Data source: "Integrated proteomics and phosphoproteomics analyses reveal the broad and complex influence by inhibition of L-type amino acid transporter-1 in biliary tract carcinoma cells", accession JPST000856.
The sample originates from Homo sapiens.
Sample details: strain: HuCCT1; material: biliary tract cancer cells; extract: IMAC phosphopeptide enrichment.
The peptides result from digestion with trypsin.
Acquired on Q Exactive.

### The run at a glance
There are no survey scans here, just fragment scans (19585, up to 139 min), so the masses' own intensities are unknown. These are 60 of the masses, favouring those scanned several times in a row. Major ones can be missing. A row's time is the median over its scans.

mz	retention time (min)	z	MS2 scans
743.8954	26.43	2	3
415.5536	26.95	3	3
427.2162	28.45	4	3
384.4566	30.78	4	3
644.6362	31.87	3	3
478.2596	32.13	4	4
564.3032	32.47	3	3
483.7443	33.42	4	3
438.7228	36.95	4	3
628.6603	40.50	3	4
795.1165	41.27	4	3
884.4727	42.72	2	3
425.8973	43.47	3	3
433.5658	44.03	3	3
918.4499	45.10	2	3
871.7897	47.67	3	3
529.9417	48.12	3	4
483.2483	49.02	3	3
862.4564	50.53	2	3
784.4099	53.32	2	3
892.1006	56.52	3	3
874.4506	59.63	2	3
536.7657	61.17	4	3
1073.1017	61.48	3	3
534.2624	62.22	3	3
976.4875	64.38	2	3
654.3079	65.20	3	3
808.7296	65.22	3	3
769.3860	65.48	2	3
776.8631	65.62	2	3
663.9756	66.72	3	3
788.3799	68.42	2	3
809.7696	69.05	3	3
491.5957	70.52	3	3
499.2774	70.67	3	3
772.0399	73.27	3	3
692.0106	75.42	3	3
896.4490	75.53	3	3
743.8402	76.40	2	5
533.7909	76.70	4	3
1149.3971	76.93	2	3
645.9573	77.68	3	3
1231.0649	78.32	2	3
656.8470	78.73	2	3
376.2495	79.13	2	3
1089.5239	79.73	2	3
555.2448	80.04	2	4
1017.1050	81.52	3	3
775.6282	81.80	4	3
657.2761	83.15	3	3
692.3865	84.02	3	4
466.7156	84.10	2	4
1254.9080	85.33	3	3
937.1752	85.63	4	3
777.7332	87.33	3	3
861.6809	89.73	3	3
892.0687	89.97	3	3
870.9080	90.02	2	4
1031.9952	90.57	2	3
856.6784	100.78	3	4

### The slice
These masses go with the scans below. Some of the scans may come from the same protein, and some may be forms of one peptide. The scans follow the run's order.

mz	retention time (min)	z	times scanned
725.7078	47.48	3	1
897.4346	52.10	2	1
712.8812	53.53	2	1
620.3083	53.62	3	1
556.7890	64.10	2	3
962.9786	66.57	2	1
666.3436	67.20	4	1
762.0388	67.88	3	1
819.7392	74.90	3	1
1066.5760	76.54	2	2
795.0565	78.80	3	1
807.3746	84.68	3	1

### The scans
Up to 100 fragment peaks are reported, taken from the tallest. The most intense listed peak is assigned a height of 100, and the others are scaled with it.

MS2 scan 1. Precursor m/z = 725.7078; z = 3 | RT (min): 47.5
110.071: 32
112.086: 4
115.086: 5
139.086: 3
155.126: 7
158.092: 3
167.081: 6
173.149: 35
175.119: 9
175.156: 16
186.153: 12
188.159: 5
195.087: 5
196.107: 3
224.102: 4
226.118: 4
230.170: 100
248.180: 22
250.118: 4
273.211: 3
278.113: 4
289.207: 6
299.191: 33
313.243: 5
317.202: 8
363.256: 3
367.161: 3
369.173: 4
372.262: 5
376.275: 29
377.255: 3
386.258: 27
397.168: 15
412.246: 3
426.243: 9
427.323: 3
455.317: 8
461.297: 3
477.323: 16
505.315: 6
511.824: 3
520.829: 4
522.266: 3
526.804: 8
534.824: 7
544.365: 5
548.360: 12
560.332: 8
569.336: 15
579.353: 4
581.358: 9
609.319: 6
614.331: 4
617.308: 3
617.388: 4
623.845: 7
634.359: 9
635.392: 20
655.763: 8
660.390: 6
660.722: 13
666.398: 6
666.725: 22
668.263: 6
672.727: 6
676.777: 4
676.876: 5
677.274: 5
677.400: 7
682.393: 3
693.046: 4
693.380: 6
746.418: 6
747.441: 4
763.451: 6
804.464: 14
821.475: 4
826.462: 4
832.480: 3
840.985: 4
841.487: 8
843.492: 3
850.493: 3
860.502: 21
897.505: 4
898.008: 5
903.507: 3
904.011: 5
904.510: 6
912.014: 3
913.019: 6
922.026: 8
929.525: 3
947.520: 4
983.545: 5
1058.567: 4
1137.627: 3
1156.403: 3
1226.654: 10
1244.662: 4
Identified fragments:
y1 376.275
y2 477.323
y3 548.360
y4 635.392
y5 763.451
y6 860.502
b1 397.168
b3++ 426.243
y4-H2O 617.388
y5-NH3 746.418
y7-H3PO4 929.525
y8-H3PO4 1058.567
y10-H3PO4 1226.654
y12-H3PO4++ 840.985
b3-H3PO4++ 377.255
b5-H3PO4++ 461.297
b7-H3PO4++ 609.319
a1 369.173
precursor-H3PO4+++ 693.046
whole tag 230.170
precursor-H3PO4+++ M+1 693.380
y12-H3PO4++ M+1 841.487
Candidate: (tmt)-S(ph)PK(tmt)PAES(ph)PQSATK(tmt) (99%)
From: Zinc finger protein 318 (ZNF318, Q5VUA4)

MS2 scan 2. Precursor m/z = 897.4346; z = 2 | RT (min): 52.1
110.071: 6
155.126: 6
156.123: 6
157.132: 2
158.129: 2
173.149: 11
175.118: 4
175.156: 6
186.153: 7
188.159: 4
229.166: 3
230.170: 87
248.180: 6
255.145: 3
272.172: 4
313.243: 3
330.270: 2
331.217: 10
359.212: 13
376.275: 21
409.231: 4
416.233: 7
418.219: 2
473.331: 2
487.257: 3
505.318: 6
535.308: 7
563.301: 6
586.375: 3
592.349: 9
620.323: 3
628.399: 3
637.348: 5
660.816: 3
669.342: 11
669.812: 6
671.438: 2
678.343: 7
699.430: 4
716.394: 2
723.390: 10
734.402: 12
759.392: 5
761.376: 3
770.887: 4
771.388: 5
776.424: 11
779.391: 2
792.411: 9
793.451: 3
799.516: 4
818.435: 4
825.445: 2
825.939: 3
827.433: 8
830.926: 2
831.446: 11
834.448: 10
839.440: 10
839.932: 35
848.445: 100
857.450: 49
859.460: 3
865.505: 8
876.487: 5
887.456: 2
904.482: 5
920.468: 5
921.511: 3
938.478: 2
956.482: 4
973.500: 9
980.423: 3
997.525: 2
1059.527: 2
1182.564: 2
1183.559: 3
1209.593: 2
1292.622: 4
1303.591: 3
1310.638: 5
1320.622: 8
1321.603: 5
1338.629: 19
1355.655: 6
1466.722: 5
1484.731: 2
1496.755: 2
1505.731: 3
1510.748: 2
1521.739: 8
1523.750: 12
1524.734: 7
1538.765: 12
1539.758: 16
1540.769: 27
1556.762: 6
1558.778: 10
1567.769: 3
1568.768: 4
Identified fragments:
y1 376.275
y2 505.318
y3 592.349
y4 723.390
b1 359.212
b2 416.233
b3 563.301
b4 620.323
b5 776.424
b6 904.482
y5-H3PO4 792.411
y6-H3PO4 920.468
y10-H3PO4++ 669.342
b5-NH3 759.392
b6-NH3 887.456
b7-H3PO4 973.500
b7-H3PO4++ 487.257
b10-H3PO4 1320.622
b10-H3PO4++ 660.816
a1 331.217
a3 535.308
a6 876.487
precursor-H3PO4++ 848.445
internal-GFGR 418.219
whole tag 230.170
Candidate: (tmt)-EGFGRQS(ph)MSEK(tmt) (99%)
From: Partitioning defective 3 homolog (PARD3, Q8TEW0)

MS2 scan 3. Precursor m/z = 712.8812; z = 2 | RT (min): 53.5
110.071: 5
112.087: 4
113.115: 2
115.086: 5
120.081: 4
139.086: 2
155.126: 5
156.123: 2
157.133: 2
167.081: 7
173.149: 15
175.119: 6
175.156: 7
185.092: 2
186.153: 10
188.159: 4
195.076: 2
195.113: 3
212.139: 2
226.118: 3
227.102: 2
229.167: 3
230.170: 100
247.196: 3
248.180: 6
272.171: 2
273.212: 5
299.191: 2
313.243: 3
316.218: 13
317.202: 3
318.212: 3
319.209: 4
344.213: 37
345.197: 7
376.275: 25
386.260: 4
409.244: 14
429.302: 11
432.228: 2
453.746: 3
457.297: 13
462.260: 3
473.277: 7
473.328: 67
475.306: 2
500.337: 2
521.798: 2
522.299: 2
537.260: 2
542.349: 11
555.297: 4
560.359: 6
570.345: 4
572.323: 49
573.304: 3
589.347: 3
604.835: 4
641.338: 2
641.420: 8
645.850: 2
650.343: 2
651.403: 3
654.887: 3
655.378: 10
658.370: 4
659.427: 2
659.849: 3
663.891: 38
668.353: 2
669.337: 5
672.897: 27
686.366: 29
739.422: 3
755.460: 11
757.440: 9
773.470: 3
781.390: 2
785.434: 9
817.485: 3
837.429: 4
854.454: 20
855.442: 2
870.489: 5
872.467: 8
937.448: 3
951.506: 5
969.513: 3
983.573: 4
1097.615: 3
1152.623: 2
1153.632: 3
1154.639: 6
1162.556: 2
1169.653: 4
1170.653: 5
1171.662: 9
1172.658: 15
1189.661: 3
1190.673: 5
Identified fragments:
y1 376.275
y2 473.328
b1 344.213
b2 457.297
b3 572.323
b4 686.366
b5 785.434
y3-H3PO4 542.349
y4-H3PO4 641.420
y5-H3PO4 755.460
y6-H3PO4 870.489
y7-H3PO4 983.573
b3-NH3 555.297
b4-H2O 668.353
b4-NH3 669.337
b6-H3PO4 854.454
b7-H3PO4 951.506
a1 316.218
a2 429.302
a4 658.370
a5 757.440
precursor-H3PO4++ 663.891
whole tag 230.170
Candidate: (tmt)-NLDNVS(ph)PK(tmt) (99%)
From: Double-stranded RNA-specific editase 1 (ADARB1, P78563)

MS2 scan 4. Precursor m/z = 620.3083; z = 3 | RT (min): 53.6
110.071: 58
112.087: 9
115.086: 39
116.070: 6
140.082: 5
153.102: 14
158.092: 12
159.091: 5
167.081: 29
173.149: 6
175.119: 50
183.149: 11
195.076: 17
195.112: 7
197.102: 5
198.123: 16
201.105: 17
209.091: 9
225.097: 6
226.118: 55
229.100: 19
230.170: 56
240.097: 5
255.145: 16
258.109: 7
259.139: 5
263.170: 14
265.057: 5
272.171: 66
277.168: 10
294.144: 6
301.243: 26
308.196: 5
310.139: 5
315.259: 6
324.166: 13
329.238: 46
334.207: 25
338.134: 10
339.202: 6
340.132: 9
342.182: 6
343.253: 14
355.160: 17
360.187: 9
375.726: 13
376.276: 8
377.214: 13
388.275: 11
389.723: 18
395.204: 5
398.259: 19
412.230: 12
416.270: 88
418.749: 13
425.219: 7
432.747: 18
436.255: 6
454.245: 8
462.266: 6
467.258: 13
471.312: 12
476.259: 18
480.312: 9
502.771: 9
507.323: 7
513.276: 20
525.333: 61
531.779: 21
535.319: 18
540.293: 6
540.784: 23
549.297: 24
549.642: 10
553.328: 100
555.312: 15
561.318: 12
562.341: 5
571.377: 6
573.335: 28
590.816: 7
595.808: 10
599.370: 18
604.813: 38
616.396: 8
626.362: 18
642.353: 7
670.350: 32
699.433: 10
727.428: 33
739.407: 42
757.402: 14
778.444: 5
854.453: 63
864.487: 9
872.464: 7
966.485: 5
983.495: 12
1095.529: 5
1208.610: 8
Identified fragments:
y1 175.119
y2 272.171
b1 329.238
b2 416.270
b3 553.328
b3++ 277.168
b5 778.444
b5++ 389.723
b6++ 454.245
b7++ 502.771
y1-NH3 158.092
y2-NH3 255.145
y4-H3PO4 412.230
y5-H3PO4 513.276
y6-H3PO4 626.362
y7-H3PO4 757.402
y8-H3PO4 854.453
y9-H3PO4 983.495
y11-H3PO4 1208.610
y11-H3PO4++ 604.813
b2-H2O 398.259
b3-H2O 535.319
a1 301.243
a2 388.275
a3 525.333
internal-SH-CO 197.102
internal-PQ-CO 198.123
internal-PM-CO 201.105
internal-SH 225.097
internal-PQ 226.118
internal-PM 229.100
internal-QE-H2O 240.097
internal-QE 258.109
internal-S(ph)P 265.057
internal-PML 342.182
internal-PQE 355.160
H immonium 110.071
R-NH3 immonium 112.087
whole tag 230.170
Candidate: (tmt)-VSHPQEPMLTAS(ph)PR (95%)
From: Carboxyl-terminal PDZ ligand of neuronal nitric oxide synthase protein (NOS1AP, O75052)

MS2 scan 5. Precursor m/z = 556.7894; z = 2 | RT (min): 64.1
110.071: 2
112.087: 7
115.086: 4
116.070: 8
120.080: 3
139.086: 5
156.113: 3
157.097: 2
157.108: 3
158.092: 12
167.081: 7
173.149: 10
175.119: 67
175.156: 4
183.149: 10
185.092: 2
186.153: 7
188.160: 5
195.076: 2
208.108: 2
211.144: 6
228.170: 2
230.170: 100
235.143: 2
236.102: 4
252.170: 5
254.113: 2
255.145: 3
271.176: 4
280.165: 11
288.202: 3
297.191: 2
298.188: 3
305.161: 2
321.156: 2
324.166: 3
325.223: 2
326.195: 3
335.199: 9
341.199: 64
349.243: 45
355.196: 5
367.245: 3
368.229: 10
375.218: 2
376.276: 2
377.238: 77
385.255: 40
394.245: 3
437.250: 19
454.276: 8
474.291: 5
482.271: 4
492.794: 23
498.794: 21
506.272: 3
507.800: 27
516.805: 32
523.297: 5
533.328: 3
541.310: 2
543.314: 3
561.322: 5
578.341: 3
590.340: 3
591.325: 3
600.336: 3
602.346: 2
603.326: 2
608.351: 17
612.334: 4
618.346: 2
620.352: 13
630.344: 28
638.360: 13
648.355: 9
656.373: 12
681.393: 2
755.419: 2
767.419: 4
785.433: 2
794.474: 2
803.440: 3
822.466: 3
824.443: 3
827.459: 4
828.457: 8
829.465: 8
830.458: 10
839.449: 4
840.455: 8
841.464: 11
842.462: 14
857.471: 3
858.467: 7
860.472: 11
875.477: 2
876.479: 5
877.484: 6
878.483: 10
Identified fragments:
y1 175.119
y2 288.202
y3 385.255
b1 377.238
b2 474.291
b3 561.322
y1-H2O 157.108
y1-NH3 158.092
y2-NH3 271.176
y3-H2O 367.245
y3-NH3 368.229
y4-H3PO4 454.276
y5-H3PO4 541.310
y6-H3PO4 638.360
b3-H2O 543.314
b4-H3PO4 630.344
a1 349.243
a3 533.328
precursor-H3PO4++ 507.800
R-NH3 immonium 112.087
F immonium 120.080
whole tag 230.170
Candidate: (tmt)-FPSS(ph)PLR (99%)
From: Retinoblastoma-associated protein (RB1, P06400)

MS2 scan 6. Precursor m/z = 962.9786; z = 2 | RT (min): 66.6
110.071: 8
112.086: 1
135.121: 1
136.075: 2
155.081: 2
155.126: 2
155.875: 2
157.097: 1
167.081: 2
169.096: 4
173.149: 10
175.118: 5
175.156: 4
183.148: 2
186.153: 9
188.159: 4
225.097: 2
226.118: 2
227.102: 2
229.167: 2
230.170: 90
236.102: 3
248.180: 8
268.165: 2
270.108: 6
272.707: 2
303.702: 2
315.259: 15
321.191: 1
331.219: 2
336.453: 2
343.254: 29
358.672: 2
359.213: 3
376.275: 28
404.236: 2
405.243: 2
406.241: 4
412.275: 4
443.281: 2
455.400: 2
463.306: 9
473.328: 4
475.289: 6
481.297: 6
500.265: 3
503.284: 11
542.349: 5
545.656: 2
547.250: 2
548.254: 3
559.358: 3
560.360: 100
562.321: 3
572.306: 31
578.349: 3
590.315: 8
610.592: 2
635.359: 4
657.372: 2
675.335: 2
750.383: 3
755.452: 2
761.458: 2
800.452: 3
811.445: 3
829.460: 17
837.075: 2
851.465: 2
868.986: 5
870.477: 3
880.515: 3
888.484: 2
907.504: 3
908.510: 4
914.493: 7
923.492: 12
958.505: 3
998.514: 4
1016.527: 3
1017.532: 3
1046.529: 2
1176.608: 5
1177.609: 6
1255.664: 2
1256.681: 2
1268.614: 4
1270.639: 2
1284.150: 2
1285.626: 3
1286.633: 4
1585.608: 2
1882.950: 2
Identified fragments:
y1 376.275
y2 463.306
y3 560.360
y6 829.460
y7 958.505
b1 343.254
b2 503.284
b3 590.315
b5 800.452
y3-H2O 542.349
y4-H2O 657.372
y6-H2O 811.445
b3-H2O 572.306
b7-H3PO4 998.514
a1 315.259
a2 475.289
a3 562.321
internal-PG 155.081
internal-EP 227.102
internal-PGD 270.108
whole tag 230.170
Candidate: (tmt)-LC(cam)SPLS(ph)EPGDPSK(tmt) (85%) or (tmt)-LC(cam)S(ph)PLSEPGDPSK(tmt) (10%)
The doubt is over which residue is modified.
From: Zinc finger protein 318 (ZNF318, Q5VUA4)

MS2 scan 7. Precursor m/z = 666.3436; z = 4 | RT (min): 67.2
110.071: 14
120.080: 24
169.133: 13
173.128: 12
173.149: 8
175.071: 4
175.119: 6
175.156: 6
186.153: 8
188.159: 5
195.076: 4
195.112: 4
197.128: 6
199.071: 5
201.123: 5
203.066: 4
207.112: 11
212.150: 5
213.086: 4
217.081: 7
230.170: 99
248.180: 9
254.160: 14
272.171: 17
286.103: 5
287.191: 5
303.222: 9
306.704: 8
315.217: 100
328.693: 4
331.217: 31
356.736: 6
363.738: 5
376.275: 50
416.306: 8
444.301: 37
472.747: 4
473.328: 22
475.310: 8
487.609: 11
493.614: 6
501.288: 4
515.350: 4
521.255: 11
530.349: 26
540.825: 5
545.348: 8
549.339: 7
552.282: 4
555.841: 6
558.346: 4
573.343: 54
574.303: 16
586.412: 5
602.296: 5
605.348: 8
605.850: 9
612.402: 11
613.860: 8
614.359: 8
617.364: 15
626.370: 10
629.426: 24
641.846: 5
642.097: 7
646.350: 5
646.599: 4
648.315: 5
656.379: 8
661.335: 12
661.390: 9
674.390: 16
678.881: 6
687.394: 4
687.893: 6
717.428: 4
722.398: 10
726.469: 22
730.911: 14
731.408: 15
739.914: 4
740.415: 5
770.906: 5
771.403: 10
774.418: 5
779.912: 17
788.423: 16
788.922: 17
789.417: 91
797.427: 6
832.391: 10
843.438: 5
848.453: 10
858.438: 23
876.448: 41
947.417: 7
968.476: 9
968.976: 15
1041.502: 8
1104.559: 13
Identified fragments:
y1 376.275
y3 629.426
y3++ 315.217
y7++ 558.346
y10++ 739.914
y10+++ 493.614
y11++ 797.427
b1 331.217
b2 444.301
b3 573.343
b4 674.390
b5 789.417
y2-NH3 515.350
y3-NH3 612.402
y3-NH3++ 306.704
y4-H2O++ 356.736
y7-H2O++ 549.339
y8-H2O++ 613.860
y9-H2O++ 687.394
y9-NH3++ 687.893
y10-H2O++ 730.911
y10-NH3++ 731.408
y11-H2O++ 788.423
y11-NH3++ 788.922
b4-H2O 656.379
b5-H2O 771.403
b6-H3PO4 858.438
b15-H3PO4++ 968.476
a1 303.222
a2 416.306
a3 545.348
precursor-H3PO4++++ 641.846
internal-DS-CO 175.071
internal-TD-H2O 199.071
internal-DS 203.066
internal-TD 217.081
internal-PR 254.160
F immonium 120.080
whole tag 230.170
y8-H2O++ M+1 614.359
precursor-H3PO4++++ M+1 642.097
y10++ M+1 740.415
b15-H3PO4++ M+1 968.976
Candidate: (tmt)-TLQ(deam)TDS(ph)IDSFETQRTPRK(tmt) (85%)
From: Retinoblastoma-associated protein (RB1, P06400)

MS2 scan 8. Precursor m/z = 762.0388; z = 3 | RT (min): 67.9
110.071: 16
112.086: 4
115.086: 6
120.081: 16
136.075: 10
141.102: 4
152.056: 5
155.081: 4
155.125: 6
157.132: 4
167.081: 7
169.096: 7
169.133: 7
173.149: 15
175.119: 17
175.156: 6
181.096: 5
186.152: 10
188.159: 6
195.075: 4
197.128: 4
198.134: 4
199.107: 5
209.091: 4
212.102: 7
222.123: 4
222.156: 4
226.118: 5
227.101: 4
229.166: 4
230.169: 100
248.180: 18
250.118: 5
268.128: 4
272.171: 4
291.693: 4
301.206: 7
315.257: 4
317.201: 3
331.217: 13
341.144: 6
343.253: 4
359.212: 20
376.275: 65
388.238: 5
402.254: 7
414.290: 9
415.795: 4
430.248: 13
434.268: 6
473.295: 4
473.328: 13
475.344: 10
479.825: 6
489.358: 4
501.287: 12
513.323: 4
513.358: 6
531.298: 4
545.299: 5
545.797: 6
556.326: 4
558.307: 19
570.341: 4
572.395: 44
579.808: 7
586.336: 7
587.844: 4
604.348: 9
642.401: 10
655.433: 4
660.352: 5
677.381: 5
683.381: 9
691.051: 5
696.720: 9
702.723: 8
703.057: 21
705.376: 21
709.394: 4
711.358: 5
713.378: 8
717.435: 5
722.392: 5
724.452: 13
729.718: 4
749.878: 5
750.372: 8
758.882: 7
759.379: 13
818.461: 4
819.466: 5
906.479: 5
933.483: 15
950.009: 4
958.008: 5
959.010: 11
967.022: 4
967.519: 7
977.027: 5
Identified fragments:
y1 376.275
y2 475.344
y3 572.395
b1 359.212
b2 430.248
b3 501.287
b4 558.307
b5 705.376
b6 818.461
b7 933.483
b8++ 545.299
y4-H3PO4 655.433
b9-H3PO4++ 579.808
a1 331.217
a2 402.254
a3 473.295
a5 677.381
R-NH3 immonium 112.086
F immonium 120.081
whole tag 230.169
b8++ M+1 545.797
Candidate: (tmt)-EAAGFLDRS(ph)TSST(ph)PVK(tmt) (35%) or (tmt)-EAAGFLDRSTS(ph)ST(ph)PVK(tmt) (10%) or (tmt)-EAAGFLDRSTSS(ph)T(ph)PVK(tmt) (10%) or (tmt)-EAAGFLDRS(ph)TSS(ph)TPVK(tmt) (10%)
The doubt is over which residue is modified.
From: Cysteine-rich protein 2-binding protein (KAT14, Q9H8E8), if the peptide is right

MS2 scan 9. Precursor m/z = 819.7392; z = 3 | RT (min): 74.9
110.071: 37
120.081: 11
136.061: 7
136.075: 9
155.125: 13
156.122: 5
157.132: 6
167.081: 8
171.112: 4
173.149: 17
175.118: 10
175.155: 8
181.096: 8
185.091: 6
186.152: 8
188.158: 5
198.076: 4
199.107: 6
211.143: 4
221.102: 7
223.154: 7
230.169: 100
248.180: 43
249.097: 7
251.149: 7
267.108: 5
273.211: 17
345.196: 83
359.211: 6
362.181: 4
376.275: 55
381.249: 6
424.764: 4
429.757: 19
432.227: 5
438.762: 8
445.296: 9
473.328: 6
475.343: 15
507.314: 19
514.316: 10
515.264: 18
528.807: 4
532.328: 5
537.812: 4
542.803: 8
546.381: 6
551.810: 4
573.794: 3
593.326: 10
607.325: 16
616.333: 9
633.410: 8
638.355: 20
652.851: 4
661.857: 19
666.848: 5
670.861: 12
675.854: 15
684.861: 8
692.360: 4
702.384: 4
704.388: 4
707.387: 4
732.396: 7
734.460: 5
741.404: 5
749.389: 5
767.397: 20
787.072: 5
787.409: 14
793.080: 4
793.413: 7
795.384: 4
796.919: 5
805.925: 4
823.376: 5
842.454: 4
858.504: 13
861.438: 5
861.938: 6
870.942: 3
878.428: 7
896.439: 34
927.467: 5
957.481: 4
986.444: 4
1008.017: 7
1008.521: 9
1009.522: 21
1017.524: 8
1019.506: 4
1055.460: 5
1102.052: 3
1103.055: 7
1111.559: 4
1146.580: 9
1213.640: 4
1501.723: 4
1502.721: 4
Identified fragments:
y1 376.275
y2 507.314
y3 638.355
y4 767.397
y5 896.439
y6 1009.522
y7 1146.580
y7++ 573.794
y10 1501.723
b1 345.196
y4-H2O 749.389
y5-H2O 878.428
y13-H3PO4++ 1008.017
b4-H3PO4 858.504
b4-H3PO4++ 429.757
b6-H3PO4++ 542.803
b7-H3PO4 1213.640
b7-H3PO4++ 607.325
b8-H3PO4++ 675.854
b9-H3PO4++ 732.396
b10-H3PO4++ 796.919
b11-H3PO4++ 861.438
precursor-H3PO4+++ 787.072
H immonium 110.071
whole tag 230.169
b11-H3PO4++ M+1 861.938
y13-H3PO4++ M+1 1008.521
y10 M+1 1502.721
Candidate: (tmt)-N(deam)S(ph)K(tmt)SPEEHLEEMMK(tmt) (90%)
From: Tyrosine-protein kinase BAZ1B (BAZ1B, Q9UIG0)

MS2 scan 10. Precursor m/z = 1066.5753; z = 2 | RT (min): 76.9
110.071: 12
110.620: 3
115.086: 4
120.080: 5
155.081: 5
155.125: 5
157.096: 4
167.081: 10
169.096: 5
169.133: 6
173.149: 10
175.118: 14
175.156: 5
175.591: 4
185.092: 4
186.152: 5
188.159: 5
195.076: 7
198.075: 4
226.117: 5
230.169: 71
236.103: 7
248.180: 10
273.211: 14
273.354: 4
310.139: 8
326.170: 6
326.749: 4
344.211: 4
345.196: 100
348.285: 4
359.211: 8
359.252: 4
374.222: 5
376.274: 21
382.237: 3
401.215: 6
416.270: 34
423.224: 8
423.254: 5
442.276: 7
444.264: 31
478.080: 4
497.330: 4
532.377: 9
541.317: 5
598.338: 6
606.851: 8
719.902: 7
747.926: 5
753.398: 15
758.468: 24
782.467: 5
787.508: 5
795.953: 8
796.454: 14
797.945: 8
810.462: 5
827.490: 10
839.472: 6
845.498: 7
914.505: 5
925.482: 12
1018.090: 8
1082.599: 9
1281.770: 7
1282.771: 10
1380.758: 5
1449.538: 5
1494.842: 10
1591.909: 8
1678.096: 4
Identified fragments:
y1 376.274
y2 532.377
y4 758.468
y5 925.482
b1 345.196
b2 444.264
b3 541.317
b5 753.398
y1-NH3 359.252
y5-H3PO4 827.490
y9-H3PO4 1281.770
y12-H3PO4++ 795.953
y13-H3PO4++ 845.498
a2 416.270
internal-PPD 310.139
internal-PDI 326.170
internal-PPDI 423.224
whole tag 230.169
y12-H3PO4++ M+1 796.454
y9-H3PO4 M+1 1282.771
Candidate: (tmt)-DVPPDILLDS(ph)PERK(tmt) (99%)
From: Nipped-B-like protein (NIPBL, Q6KC79)

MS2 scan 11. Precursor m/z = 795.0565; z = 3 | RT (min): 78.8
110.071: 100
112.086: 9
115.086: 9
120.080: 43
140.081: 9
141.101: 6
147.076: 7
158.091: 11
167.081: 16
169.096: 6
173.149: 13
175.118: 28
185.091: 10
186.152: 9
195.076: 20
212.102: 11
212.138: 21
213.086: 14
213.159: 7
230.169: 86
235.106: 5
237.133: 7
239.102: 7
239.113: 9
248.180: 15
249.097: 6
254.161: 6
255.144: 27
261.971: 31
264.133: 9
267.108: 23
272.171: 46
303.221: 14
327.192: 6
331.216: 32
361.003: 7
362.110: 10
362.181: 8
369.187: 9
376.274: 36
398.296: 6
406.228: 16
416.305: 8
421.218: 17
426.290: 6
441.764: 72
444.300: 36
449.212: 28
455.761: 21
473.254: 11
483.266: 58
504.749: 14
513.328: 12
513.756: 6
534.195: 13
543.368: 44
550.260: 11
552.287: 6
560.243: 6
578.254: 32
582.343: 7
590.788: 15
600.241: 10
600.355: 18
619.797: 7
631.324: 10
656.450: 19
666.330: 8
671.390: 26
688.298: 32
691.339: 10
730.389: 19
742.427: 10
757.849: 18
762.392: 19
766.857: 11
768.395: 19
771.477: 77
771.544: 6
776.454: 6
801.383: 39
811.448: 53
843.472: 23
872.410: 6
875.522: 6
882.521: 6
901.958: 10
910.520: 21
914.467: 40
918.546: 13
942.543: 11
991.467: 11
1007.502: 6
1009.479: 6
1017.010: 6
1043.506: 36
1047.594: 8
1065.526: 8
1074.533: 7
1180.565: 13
Identified fragments:
y1 175.118
y2 272.171
y4 483.266
b1 331.216
b2 444.300
b3 543.368
b4 656.450
b5 771.477
b6 918.546
b7 1047.594
y1-NH3 158.091
y2-H2O 254.161
y2-NH3 255.144
y3-NH3 369.187
y5-H3PO4 552.287
y6-H3PO4 666.330
y9-H3PO4++ 504.749
y11-H3PO4++ 619.797
y13-H3PO4++ 757.849
b2-H2O 426.290
b14-H3PO4++ 901.958
b16-H3PO4++ 1007.502
a1 303.221
a2 416.305
precursor-H3PO4+++ 762.392
R-NH3 immonium 112.086
F immonium 120.080
whole tag 230.169
Candidate: (tmt)-TLVLDFETEGERNS(ph)PNPR (95%)
From: Zinc finger protein 318 (ZNF318, Q5VUA4)

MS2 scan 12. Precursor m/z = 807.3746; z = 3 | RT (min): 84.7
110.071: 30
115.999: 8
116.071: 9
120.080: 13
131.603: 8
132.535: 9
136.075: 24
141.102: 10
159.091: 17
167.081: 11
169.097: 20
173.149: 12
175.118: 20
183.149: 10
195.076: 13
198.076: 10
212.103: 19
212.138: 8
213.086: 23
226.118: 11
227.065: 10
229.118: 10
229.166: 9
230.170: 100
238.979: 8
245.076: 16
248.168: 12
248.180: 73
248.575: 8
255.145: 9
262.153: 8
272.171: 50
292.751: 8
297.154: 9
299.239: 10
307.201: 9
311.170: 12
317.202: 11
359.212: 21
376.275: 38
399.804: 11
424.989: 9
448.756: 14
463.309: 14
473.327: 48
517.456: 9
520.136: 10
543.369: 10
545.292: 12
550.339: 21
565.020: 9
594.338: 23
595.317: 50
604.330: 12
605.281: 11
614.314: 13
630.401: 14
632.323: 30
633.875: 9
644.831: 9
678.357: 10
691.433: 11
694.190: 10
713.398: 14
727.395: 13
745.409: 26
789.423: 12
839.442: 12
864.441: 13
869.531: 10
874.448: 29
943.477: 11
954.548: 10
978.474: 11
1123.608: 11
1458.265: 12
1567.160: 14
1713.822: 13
Identified fragments:
y1 175.118
y2 272.171
y5 594.338
b1 359.212
b2 545.292
b3 632.323
b4 745.409
b5 874.448
y2-NH3 255.145
y6-NH3 678.357
y7-NH3 864.441
y8-NH3 978.474
b3-H2O 614.314
b4-H2O 727.395
b6-H2O 943.477
a3 604.330
internal-PAQ 297.154
W immonium 159.091
whole tag 230.170
Candidate: (tmt)-EWSLESS(ph)PAQNWTPPQPR with an M+1 precursor (60%) or (tmt)-EWSLES(ph)SPAQNWTPPQPR with an M+1 precursor (15%) or (tmt)-EWSLES(ph)SPAQNWTPPQ(deam)PR (10%)
From: ADP-ribosylation factor GTPase-activating protein 1 (ARFGAP1, Q8N6T3), if the peptide is right

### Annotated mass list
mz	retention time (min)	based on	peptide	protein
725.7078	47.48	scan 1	(tmt)-S(ph)PK(tmt)PAES(ph)PQSATK(tmt)	ZNF318
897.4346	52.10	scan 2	(tmt)-EGFGRQS(ph)MSEK(tmt)	PARD3
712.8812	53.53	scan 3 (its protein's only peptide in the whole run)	(tmt)-NLDNVS(ph)PK(tmt)	ADARB1 (rests on one peptide)
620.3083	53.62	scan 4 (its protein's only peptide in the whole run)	(tmt)-VSHPQEPMLTAS(ph)PR	NOS1AP (rests on one peptide)
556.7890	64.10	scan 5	(tmt)-FPSS(ph)PLR	RB1
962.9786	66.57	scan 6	(tmt)-LC(cam)SPLS(ph)EPGDPSK(tmt) (site uncertain)	ZNF318
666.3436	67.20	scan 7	(tmt)-TLQ(deam)TDS(ph)IDSFETQRTPRK(tmt)	RB1
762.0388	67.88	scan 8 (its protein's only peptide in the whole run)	(tmt)-EAAGFLDRS(ph)TSST(ph)PVK(tmt) (only a guess)	KAT14, if the peptide is right (rests on one peptide)
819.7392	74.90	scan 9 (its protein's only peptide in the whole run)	(tmt)-N(deam)S(ph)K(tmt)SPEEHLEEMMK(tmt)	BAZ1B (rests on one peptide)
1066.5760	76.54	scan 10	(tmt)-DVPPDILLDS(ph)PERK(tmt)	NIPBL
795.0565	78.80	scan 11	(tmt)-TLVLDFETEGERNS(ph)PNPR	ZNF318
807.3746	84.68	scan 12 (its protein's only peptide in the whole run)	(tmt)-EWSLESS(ph)PAQNWTPPQPR with an M+1 precursor (uncertain)	ARFGAP1, if the peptide is right (rests on one peptide)

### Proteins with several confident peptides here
- Scans 1, 6 and 11: 3 peptides of Zinc finger protein 318 (ZNF318, Q5VUA4). These scans cover residues 1037-1049, 2078-2095 and 2187-2199 of its 2279 residues.
- Scans 5 and 7: 2 peptides of Retinoblastoma-associated protein (RB1, P06400). These scans cover residues 342-359 and 792-798 of its 928 residues.